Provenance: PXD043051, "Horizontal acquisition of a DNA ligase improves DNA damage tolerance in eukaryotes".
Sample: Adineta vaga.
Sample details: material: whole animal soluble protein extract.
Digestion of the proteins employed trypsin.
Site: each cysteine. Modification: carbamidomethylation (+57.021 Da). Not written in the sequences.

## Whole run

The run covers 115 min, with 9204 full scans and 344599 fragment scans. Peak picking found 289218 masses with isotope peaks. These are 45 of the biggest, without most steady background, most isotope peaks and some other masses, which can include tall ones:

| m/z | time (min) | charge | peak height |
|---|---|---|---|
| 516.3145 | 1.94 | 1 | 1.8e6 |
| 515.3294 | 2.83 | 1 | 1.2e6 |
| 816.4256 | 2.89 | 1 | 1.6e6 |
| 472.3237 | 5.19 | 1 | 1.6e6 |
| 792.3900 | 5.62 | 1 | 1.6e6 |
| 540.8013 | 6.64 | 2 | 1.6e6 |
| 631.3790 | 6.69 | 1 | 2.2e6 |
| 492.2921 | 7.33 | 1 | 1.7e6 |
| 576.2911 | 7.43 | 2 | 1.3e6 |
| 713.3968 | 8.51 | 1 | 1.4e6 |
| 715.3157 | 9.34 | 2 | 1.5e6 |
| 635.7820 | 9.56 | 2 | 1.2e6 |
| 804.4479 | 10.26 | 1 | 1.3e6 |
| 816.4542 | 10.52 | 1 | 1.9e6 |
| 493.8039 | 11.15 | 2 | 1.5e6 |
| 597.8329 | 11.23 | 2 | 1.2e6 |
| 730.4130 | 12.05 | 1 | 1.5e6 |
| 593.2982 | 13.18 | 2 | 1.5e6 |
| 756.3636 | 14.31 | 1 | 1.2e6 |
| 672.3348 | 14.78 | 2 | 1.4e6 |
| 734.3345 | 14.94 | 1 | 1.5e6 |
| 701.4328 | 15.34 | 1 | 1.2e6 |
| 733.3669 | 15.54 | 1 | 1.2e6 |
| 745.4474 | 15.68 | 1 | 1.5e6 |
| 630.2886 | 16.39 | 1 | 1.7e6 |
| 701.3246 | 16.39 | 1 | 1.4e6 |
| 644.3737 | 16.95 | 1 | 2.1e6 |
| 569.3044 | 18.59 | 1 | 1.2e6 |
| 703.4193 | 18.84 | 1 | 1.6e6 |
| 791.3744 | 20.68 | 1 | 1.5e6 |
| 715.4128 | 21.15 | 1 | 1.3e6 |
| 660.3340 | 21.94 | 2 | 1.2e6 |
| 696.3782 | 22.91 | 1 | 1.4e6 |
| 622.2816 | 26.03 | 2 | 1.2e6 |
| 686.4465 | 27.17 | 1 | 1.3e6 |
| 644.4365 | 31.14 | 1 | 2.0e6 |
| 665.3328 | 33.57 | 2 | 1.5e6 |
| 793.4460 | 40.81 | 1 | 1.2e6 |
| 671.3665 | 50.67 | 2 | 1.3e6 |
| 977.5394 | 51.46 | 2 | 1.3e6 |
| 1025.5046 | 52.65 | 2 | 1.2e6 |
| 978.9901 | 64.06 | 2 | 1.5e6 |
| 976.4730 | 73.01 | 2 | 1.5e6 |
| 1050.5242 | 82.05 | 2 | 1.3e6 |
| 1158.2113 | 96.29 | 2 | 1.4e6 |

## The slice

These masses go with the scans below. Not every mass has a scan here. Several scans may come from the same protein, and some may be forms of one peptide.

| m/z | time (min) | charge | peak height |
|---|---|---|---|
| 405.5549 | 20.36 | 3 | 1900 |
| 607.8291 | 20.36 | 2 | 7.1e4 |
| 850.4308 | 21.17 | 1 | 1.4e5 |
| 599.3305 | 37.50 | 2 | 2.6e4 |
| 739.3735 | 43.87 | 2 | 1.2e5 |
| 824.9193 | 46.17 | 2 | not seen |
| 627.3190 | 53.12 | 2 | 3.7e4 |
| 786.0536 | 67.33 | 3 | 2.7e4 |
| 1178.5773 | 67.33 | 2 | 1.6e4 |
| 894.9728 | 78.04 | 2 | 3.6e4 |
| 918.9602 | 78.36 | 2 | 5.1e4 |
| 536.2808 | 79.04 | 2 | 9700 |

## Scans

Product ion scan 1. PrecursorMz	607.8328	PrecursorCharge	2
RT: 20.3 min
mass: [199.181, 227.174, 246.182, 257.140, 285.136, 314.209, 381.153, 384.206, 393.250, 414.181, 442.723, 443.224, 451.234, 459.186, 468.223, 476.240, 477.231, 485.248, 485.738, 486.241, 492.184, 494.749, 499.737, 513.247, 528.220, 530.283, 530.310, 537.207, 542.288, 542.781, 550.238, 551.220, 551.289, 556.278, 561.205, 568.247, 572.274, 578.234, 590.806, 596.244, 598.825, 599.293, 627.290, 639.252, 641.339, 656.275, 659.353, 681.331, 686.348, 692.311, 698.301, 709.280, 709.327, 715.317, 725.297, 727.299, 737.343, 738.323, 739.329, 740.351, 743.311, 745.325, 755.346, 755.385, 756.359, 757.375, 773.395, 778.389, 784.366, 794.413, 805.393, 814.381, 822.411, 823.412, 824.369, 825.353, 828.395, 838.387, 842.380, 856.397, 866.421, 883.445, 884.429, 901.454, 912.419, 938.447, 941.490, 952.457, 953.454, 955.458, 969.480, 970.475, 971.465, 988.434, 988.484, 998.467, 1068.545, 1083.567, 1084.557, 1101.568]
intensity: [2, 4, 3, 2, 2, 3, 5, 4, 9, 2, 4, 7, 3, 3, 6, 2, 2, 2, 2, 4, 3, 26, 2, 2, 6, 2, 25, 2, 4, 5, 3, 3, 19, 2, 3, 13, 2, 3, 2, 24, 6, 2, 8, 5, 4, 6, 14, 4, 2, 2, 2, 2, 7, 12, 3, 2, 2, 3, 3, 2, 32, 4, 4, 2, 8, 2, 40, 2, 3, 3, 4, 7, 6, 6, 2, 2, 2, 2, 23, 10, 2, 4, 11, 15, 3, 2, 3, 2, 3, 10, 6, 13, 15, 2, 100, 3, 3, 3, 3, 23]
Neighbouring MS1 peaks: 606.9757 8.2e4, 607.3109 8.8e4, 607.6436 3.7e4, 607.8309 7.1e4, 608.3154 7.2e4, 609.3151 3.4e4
Peak labels:
199.181  a2
227.174  b2
246.182  y2
257.140  int(HF-CO)
285.136  int(HF)
314.209  b3
381.153  int(NEH)
384.206  int(HFV)
393.250  y3
414.181  int(EHF)
443.224  int(LSQN)
451.234  y7^2
459.186  int(SQNE)
476.240  b8-H2O^2
485.248  b8^2
485.738  y8-H2O^2
494.749  y8^2
513.247  int(EHFV)
528.220  int(NEHF)
530.310  y4
542.288  y9-H2O^2
542.781  y9-NH3^2
551.289  y9^2
598.825  precursor-H2O^2
641.339  y5-H2O
659.353  y5
755.385  y6-H2O
773.395  y6
794.413  a7
805.393  b7-NH3
822.411  b7
823.412  b7 M+1
883.445  y7-H2O
884.429  y7-NH3
901.454  y7
941.490  a8
952.457  b8-NH3
953.454  b8-NH3 M+1
969.480  b8
970.475  y8-H2O
971.465  y8-NH3
988.484  y8
1068.545  b9
1083.567  y9-H2O
1101.568  y9
Top hit: ILSQNEHFVK
Confidence: confident
Source protein: Uncharacterized protein (EDS130_LOCUS9223, A0A813YUR3, Adineta ricciae)

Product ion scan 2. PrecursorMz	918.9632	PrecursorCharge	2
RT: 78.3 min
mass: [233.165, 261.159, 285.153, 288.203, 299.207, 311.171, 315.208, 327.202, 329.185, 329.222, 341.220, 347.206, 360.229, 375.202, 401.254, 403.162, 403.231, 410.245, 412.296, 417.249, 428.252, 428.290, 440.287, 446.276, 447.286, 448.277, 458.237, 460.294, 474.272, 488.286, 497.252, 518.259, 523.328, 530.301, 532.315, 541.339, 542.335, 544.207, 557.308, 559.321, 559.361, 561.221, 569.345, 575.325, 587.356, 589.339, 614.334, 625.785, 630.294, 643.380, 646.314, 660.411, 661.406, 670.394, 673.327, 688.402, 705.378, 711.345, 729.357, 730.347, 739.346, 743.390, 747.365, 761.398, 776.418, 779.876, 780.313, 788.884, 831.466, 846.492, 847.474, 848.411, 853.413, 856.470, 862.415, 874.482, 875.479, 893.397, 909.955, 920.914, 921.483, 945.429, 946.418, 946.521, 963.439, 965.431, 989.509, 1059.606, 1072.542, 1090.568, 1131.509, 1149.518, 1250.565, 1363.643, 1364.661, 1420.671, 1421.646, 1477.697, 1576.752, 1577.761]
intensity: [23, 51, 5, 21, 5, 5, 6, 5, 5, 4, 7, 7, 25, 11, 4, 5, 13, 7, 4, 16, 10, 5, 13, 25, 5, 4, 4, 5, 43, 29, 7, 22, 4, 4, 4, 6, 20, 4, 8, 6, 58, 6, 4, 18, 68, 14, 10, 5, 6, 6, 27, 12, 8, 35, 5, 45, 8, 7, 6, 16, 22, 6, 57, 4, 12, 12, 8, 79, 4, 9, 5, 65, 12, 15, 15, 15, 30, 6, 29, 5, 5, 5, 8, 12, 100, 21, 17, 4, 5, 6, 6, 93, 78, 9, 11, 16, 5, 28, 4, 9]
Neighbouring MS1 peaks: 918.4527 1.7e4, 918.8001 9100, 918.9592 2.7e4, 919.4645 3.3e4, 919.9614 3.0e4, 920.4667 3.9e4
Peak labels:
233.165  a2
261.159  b2
288.203  y2
327.202  int(VGGL)
360.229  b3
403.162  int(TWD)
403.231  y3
417.249  b4
446.276  a5
458.237  int(GLTW)
474.272  b5
518.259  y4
559.361  a6
569.345  b6-H2O
587.356  b6
625.785  y10^2
646.314  y5
660.411  a7
670.394  b7-H2O
673.327  y11-H2O^2
688.402  b7
729.357  y6-H2O
739.346  y13^2
747.365  y6
779.876  y14-H2O^2
788.884  y14^2
846.492  a8
848.411  y7
853.413  y15-H2O^2
856.470  b8-H2O
862.415  y15^2
874.482  b8
909.955  precursor-H2O^2
945.429  y8-H2O
946.418  y8-NH3
963.439  y8
989.509  b9
1072.542  b10-H2O
1090.568  b10
1131.509  y9-H2O
1149.518  y9
1250.565  y10
1363.643  y11
1420.671  y12
1477.697  y13
1576.752  y14
Top hit: LFVGGLTWDTTQDDLR
Confidence: confident
Source protein: Uncharacterized protein (EDS130_LOCUS9223, A0A813YUR3, Adineta ricciae)

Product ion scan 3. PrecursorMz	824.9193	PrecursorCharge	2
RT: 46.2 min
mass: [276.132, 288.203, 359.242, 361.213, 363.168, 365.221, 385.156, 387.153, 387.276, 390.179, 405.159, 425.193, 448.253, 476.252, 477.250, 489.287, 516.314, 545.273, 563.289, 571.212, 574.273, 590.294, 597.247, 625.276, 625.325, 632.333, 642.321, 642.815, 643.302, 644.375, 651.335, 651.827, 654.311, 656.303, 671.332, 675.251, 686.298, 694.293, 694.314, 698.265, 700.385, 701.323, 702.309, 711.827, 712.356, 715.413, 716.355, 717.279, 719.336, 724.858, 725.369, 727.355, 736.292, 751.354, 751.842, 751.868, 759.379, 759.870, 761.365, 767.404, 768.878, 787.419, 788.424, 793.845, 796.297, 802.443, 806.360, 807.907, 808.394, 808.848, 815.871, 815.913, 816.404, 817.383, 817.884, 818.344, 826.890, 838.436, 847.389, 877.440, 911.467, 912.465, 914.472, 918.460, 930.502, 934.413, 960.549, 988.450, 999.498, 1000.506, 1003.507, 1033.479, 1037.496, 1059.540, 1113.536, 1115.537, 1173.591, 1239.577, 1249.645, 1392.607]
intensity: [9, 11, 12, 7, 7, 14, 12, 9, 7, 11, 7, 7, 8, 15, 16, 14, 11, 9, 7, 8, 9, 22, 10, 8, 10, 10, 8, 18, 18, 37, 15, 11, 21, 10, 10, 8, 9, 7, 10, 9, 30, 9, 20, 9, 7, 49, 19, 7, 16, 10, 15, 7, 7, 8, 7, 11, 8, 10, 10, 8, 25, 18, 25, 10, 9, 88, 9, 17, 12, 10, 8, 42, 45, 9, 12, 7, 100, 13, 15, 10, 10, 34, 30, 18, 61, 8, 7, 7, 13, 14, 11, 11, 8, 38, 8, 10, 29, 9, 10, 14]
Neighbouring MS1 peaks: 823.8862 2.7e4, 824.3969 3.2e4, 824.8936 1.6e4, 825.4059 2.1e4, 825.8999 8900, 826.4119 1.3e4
Peak labels:
288.203  y2
363.168  int(SFQ)
387.276  y3
390.179  int(FQN)
448.253  a4
476.252  b4
516.314  y4
590.294  b5
642.321  y11-H2O^2
642.815  y11-NH3^2
644.375  y5
651.335  y11^2
701.323  b6-H2O
702.309  b6-NH3
715.413  y6
716.355  y12-NH3^2
719.336  b6
724.858  y12^2
759.379  y13-H2O^2
759.870  y13-NH3^2
802.443  y7
815.913  precursor-H2O^2
816.404  precursor-NH3^2
847.389  b7
930.502  y8
934.413  b8
988.450  b9-NH3
1059.540  y9
1173.591  y10
Top hit: ISFQNEQSAQEVLR
Confidence: confident
Source protein: Uncharacterized protein (EDS130_LOCUS9223, A0A813YUR3, Adineta ricciae)

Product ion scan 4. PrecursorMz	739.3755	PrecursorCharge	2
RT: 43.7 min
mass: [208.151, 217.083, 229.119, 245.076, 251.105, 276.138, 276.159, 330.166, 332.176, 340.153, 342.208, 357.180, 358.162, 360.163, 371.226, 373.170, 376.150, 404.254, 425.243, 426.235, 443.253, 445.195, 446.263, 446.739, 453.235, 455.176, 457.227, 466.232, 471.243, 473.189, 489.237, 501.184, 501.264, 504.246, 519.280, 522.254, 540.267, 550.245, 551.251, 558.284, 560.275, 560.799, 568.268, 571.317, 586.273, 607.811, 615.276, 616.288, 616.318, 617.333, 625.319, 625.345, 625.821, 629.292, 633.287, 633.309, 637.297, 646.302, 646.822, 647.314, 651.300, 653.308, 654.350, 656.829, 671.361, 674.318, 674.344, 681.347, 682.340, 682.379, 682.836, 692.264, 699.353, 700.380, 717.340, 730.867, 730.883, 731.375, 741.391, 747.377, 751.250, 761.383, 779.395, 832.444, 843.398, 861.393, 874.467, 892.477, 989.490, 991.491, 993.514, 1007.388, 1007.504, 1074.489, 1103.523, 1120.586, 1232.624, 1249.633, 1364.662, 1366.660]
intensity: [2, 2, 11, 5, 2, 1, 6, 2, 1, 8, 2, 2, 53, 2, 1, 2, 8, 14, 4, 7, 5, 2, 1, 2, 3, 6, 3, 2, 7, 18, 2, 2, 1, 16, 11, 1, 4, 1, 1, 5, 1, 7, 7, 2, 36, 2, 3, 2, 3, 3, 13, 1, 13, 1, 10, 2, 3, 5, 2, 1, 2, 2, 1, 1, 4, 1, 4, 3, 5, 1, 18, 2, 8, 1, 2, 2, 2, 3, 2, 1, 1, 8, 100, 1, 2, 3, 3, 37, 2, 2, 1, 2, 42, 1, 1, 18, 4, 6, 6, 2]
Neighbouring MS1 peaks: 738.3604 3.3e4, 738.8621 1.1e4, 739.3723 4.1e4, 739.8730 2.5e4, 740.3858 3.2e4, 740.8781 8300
Peak labels:
217.083  int(DE-CO)
229.119  b2
245.076  int(DE)
276.159  y2
330.166  a3
340.153  b3-H2O
358.162  b3
373.170  int(DKE)
376.150  int(PYD)
404.254  y3
443.253  a4
446.739  y7^2
453.235  b4-H2O
471.243  b4
473.189  int(DEID)
489.237  int(DLPY)
501.264  y4-H2O
504.246  int(PYDK)
519.280  y4
560.799  y9^2
568.268  b5-H2O
586.273  b5
616.318  y10-H2O^2
625.319  y10^2
625.821  y10^2 M+1
633.287  int(PYDKE)
671.361  a6
674.318  y11-NH3^2
681.347  b6-H2O
682.340  y5
682.836  y11^2
699.353  b6
730.867  precursor-NH3^2
761.383  y6-H2O
779.395  y6
874.467  y7-H2O
892.477  y7
989.490  y8-H2O
1007.504  y8
1074.489  b9
1120.586  y9
1232.624  y10-NH3
1249.633  y10
1364.662  y11
Top hit: IDEIDLPYDKEK
Confidence: confident
Source protein: Uncharacterized protein (EDS130_LOCUS9223, A0A813YUR3, Adineta ricciae)

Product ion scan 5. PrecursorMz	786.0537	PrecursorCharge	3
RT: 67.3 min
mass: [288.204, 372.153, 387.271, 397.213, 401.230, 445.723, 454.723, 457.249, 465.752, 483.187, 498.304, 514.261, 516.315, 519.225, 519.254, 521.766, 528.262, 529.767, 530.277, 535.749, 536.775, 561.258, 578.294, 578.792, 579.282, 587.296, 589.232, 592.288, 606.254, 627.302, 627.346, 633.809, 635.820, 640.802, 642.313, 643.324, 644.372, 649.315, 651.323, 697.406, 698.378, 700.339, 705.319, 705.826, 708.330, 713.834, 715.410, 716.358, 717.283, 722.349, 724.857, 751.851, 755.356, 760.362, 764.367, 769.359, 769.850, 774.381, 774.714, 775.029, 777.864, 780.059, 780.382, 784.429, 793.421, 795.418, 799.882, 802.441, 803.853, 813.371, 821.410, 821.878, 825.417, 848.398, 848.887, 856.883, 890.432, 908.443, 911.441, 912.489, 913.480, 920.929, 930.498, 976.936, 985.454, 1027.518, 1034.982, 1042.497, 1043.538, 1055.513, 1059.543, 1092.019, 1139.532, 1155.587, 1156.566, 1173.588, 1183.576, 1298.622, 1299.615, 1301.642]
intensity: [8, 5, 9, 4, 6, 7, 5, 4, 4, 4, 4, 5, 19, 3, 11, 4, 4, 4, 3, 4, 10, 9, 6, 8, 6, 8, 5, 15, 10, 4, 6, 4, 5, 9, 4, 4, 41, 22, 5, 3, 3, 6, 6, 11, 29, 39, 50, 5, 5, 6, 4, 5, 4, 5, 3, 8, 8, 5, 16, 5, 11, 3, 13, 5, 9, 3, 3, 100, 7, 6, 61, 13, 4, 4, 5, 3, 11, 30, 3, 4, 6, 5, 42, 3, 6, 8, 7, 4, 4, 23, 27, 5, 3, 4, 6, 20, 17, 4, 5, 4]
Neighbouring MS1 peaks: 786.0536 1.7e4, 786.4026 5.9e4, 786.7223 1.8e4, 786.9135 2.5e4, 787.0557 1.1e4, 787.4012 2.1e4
Compared with scan 3, the neutral mass is about 707.32 Da heavier. Recurring here: scan 3's y5, y6, y7, y8, y9, y10, y11^2 and y12^2. Shifted by that mass: that scan's b4 to 1183.576 (b9 here).
Peak labels:
288.204  y2
372.153  int(QNE)
387.271  y3
401.230  b3
445.723  b7-H2O^2
454.723  b7^2
457.249  y8-NH3^2
465.752  y8^2
498.304  y4-H2O
516.315  y4
519.254  b8-H2O^2
521.766  y9-NH3^2
528.262  b8^2
530.277  y9^2
561.258  b4
578.294  y10-H2O^2
578.792  y10-NH3^2
587.296  y10^2
592.288  b9^2
627.346  y5-NH3
640.802  b10-NH3^2
642.313  y11-H2O^2
644.372  y5
649.315  b10^2
651.323  y11^2
697.406  y6-H2O
698.378  y6-NH3
705.319  b11-NH3^2
708.330  b5
713.834  b11^2
715.410  y6
716.358  y12-NH3^2
724.857  y12^2
769.359  b12-NH3^2
777.864  b12^2
780.059  precursor-H2O^3
780.382  precursor-NH3^3
784.429  y7-H2O
793.421  a6
802.441  y7
821.410  b6
848.398  b14-NH3^2
856.883  b14^2
890.432  b7-H2O
908.443  b7
912.489  y8-H2O
913.480  y8-NH3
920.929  b15^2
930.498  y8
976.936  b16-NH3^2
985.454  b16^2
1027.518  a8
1034.982  b17^2
1055.513  b8
1059.543  y9
1092.019  y18-NH3^2
1155.587  y10-H2O
1156.566  y10-NH3
1173.588  y10
1183.576  b9
1301.642  y11
Top hit: RPFCFISFQNEQSAQEVLR
Confidence: confident
Source protein: Uncharacterized protein (EDS130_LOCUS9223, A0A813YUR3, Adineta ricciae)

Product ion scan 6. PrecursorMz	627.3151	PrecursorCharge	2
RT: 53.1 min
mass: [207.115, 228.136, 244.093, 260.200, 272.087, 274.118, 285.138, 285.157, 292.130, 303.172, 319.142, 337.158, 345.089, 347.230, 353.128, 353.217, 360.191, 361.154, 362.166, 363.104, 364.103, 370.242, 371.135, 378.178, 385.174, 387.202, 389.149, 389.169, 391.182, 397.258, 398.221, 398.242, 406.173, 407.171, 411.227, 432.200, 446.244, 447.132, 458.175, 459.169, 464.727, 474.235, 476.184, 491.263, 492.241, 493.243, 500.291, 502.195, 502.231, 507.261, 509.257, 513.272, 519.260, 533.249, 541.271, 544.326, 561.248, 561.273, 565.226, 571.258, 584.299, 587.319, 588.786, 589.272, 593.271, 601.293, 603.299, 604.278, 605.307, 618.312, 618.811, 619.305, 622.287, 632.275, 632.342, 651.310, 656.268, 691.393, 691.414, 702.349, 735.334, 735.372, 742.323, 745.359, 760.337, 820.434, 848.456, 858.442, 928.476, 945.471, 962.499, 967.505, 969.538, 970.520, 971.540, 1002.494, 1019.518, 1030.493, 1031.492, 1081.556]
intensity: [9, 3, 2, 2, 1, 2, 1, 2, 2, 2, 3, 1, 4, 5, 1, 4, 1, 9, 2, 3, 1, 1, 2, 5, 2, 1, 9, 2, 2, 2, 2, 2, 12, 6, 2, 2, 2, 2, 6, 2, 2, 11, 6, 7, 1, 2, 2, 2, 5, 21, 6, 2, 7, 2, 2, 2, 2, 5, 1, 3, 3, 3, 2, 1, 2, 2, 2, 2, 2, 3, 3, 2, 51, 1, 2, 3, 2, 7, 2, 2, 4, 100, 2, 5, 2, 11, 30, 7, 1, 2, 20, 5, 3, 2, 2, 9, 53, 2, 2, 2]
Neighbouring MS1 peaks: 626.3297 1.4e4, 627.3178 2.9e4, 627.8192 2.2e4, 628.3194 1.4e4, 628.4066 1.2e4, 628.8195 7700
Peak labels:
207.115  a2
228.136  int(NI)
260.200  y2
274.118  b3-H2O
285.157  int(GNI)
292.130  b3
319.142  int(FGN)
347.230  y3
361.154  int(CSI)
378.178  a4
389.149  b4-NH3
398.242  int(GNIL)
406.173  b4
476.184  int(LDCS)
491.263  a5
502.231  b5-NH3
507.261  y4
519.260  b5
604.278  y5-H2O
618.312  precursor-H2O^2
618.811  precursor-H2O^2 M+1
622.287  y5
632.342  b6
735.372  y6
848.456  y7
945.471  y8-NH3
962.499  y8
1002.494  y9-NH3
1019.518  y9
Top hit: SFGNILDCSIK
Confidence: confident
Source protein: Uncharacterized protein (EDS130_LOCUS9223, A0A813YUR3, Adineta ricciae)

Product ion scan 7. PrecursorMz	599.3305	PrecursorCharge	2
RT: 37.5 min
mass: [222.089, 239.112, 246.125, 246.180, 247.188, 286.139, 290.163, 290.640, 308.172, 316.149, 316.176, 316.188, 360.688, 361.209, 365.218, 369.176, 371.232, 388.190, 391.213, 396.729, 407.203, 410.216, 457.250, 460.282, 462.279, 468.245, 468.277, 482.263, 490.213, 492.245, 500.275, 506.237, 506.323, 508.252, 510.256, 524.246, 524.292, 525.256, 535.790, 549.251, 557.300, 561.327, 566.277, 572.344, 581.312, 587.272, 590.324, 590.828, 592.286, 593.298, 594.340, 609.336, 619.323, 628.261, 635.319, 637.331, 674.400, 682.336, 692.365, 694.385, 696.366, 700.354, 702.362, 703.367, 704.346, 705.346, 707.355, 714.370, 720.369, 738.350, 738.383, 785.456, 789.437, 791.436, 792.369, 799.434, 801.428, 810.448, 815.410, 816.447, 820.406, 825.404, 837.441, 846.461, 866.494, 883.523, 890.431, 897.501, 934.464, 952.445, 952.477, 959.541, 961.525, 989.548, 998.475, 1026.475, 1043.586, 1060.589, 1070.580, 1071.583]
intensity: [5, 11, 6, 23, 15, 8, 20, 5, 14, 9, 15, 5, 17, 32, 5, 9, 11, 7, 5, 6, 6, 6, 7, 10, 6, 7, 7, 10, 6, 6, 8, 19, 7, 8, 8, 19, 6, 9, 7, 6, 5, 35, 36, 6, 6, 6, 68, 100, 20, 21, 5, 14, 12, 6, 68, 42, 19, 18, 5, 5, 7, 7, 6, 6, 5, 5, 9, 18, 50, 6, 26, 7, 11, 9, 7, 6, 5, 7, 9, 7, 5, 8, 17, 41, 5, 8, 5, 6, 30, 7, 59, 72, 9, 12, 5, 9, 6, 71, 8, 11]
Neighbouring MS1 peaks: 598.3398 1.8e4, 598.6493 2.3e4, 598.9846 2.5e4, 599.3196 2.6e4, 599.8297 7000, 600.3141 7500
Peak labels:
239.112  b2
246.180  y2
286.139  int(IGD)
316.149  int(TVD)
360.688  b7-H2O^2
361.209  y3
391.213  b4-H2O
410.216  b8-H2O^2
460.282  y4
506.237  b5-H2O
524.246  b5
561.327  y5
590.324  precursor-H2O^2
609.336  a6
619.323  b6-H2O
637.331  b6
674.400  y6
720.369  b7-H2O
738.383  b7
789.437  y7
837.441  b8
846.461  y8
934.464  b9-H2O
952.477  b9
959.541  y9
1060.589  y10
Top hit: HTIGDITVDVK
Confidence: confident
Source protein: Uncharacterized protein (EDS130_LOCUS9223, A0A813YUR3, Adineta ricciae)

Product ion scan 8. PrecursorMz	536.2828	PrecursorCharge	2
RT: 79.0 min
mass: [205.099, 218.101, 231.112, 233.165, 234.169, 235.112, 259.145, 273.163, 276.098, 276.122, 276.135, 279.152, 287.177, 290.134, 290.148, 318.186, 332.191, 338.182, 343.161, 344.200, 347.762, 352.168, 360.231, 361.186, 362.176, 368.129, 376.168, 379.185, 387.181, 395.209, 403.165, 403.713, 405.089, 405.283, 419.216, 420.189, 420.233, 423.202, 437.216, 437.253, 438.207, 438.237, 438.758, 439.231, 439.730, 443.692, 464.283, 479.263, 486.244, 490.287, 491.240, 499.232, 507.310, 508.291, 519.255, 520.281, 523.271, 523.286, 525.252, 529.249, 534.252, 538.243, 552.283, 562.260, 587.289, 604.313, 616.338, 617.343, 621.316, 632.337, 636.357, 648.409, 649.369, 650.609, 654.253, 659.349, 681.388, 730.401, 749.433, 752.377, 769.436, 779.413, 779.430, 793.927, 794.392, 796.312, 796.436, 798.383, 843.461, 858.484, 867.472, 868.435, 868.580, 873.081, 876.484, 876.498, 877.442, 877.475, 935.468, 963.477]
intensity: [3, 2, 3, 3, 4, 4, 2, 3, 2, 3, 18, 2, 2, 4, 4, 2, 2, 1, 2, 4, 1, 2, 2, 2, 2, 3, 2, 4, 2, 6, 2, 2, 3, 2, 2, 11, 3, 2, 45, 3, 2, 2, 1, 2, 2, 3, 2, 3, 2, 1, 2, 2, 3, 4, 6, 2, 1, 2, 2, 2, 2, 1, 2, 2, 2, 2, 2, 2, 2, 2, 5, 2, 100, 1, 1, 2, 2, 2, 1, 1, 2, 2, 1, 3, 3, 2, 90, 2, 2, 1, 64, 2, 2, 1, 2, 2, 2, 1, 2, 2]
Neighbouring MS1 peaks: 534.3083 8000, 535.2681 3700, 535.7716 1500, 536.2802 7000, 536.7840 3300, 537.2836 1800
Peak labels:
205.099  b2
276.135  b3
290.148  y2
360.231  int(FLV)
395.209  a4
420.189  y3-NH3
423.202  b4
437.216  y3
479.263  int(FAFL)
519.255  y4-NH3
617.343  b6-H2O
632.337  y5-NH3
649.369  y5
779.413  y6-NH3
796.436  y6
867.472  y7
Top hit: GFAFLVFDR
Confidence: fairly confident
Source protein: Uncharacterized protein (EDS130_LOCUS9223, A0A813YUR3, Adineta ricciae)

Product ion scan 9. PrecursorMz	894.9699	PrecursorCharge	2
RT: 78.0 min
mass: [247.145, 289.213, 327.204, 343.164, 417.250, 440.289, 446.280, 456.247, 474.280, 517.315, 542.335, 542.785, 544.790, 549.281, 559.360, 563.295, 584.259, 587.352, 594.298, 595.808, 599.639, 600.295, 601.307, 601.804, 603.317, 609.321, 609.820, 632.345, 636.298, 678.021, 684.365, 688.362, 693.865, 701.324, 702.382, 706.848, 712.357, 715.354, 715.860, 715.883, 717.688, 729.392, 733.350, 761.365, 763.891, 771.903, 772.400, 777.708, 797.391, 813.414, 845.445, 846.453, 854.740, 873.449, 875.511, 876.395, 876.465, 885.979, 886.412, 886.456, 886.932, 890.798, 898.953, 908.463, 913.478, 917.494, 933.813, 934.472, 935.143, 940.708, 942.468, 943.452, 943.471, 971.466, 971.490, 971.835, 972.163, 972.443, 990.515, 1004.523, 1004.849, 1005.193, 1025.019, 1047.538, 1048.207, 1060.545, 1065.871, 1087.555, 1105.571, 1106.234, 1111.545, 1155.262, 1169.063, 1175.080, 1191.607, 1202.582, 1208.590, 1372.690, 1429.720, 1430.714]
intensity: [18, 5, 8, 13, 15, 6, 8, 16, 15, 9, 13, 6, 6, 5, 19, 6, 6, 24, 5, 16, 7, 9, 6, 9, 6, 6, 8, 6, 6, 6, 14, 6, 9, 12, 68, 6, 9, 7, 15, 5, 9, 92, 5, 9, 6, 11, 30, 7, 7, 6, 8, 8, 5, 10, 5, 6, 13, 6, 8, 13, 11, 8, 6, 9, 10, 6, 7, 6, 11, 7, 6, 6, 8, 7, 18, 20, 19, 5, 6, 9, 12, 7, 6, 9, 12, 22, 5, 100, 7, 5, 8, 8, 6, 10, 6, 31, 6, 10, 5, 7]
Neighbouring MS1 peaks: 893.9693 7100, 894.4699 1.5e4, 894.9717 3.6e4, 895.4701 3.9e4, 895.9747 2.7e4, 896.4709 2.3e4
Peak labels:
247.145  b2
343.164  int(GGLD)
417.250  b4
446.280  a5
474.280  b5
517.315  y4
559.360  a6
587.352  b6
601.804  y10^2
632.345  y5
684.365  b7-H2O
702.382  b7
706.848  y13-NH3^2
712.357  y6-NH3
715.354  y13^2
729.392  y6
771.903  y14^2
845.445  y15^2
876.465  y7
885.979  precursor-H2O^2
886.456  precursor-NH3^2
913.478  b9
990.515  y8
1060.545  b10
1087.555  y9
1202.582  y10
1372.690  y12
1429.720  y13
1430.714  y13 M+1
Top hit: VFIGGLDPNFPDTQLR
Confidence: confident
Source protein: Uncharacterized protein (EDS130_LOCUS9223, A0A813YUR3, Adineta ricciae)

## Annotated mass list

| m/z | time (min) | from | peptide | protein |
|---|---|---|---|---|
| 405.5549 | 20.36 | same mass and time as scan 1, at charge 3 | ILSQNEHFVK | Uncharacterized protein (A0A813YUR3) |
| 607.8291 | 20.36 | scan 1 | ILSQNEHFVK | Uncharacterized protein (A0A813YUR3) |
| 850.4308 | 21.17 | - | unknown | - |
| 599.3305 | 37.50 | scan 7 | HTIGDITVDVK | Uncharacterized protein (A0A813YUR3) |
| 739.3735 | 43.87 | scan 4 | IDEIDLPYDKEK | Uncharacterized protein (A0A813YUR3) |
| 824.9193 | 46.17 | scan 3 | ISFQNEQSAQEVLR | Uncharacterized protein (A0A813YUR3) |
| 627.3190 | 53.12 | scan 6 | SFGNILDCSIK | Uncharacterized protein (A0A813YUR3) |
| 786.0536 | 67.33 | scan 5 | RPFCFISFQNEQSAQEVLR | Uncharacterized protein (A0A813YUR3) |
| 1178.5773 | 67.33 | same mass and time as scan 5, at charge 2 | RPFCFISFQNEQSAQEVLR | Uncharacterized protein (A0A813YUR3) |
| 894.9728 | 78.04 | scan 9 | VFIGGLDPNFPDTQLR | Uncharacterized protein (A0A813YUR3) |
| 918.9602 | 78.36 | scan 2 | LFVGGLTWDTTQDDLR | Uncharacterized protein (A0A813YUR3) |
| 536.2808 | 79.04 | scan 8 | GFAFLVFDR | Uncharacterized protein (A0A813YUR3) |

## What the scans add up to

- Scans 1, 2, 3, 4, 5, 6, 7, 8 and 9: 9 peptides of Uncharacterized protein (EDS130_LOCUS9223, A0A813YUR3, Adineta ricciae). These scans cover residues 393-408, 413-423, 433-441, 448-457, 494-509, 518-529, 533-551 and 555-565 of its 763 residues.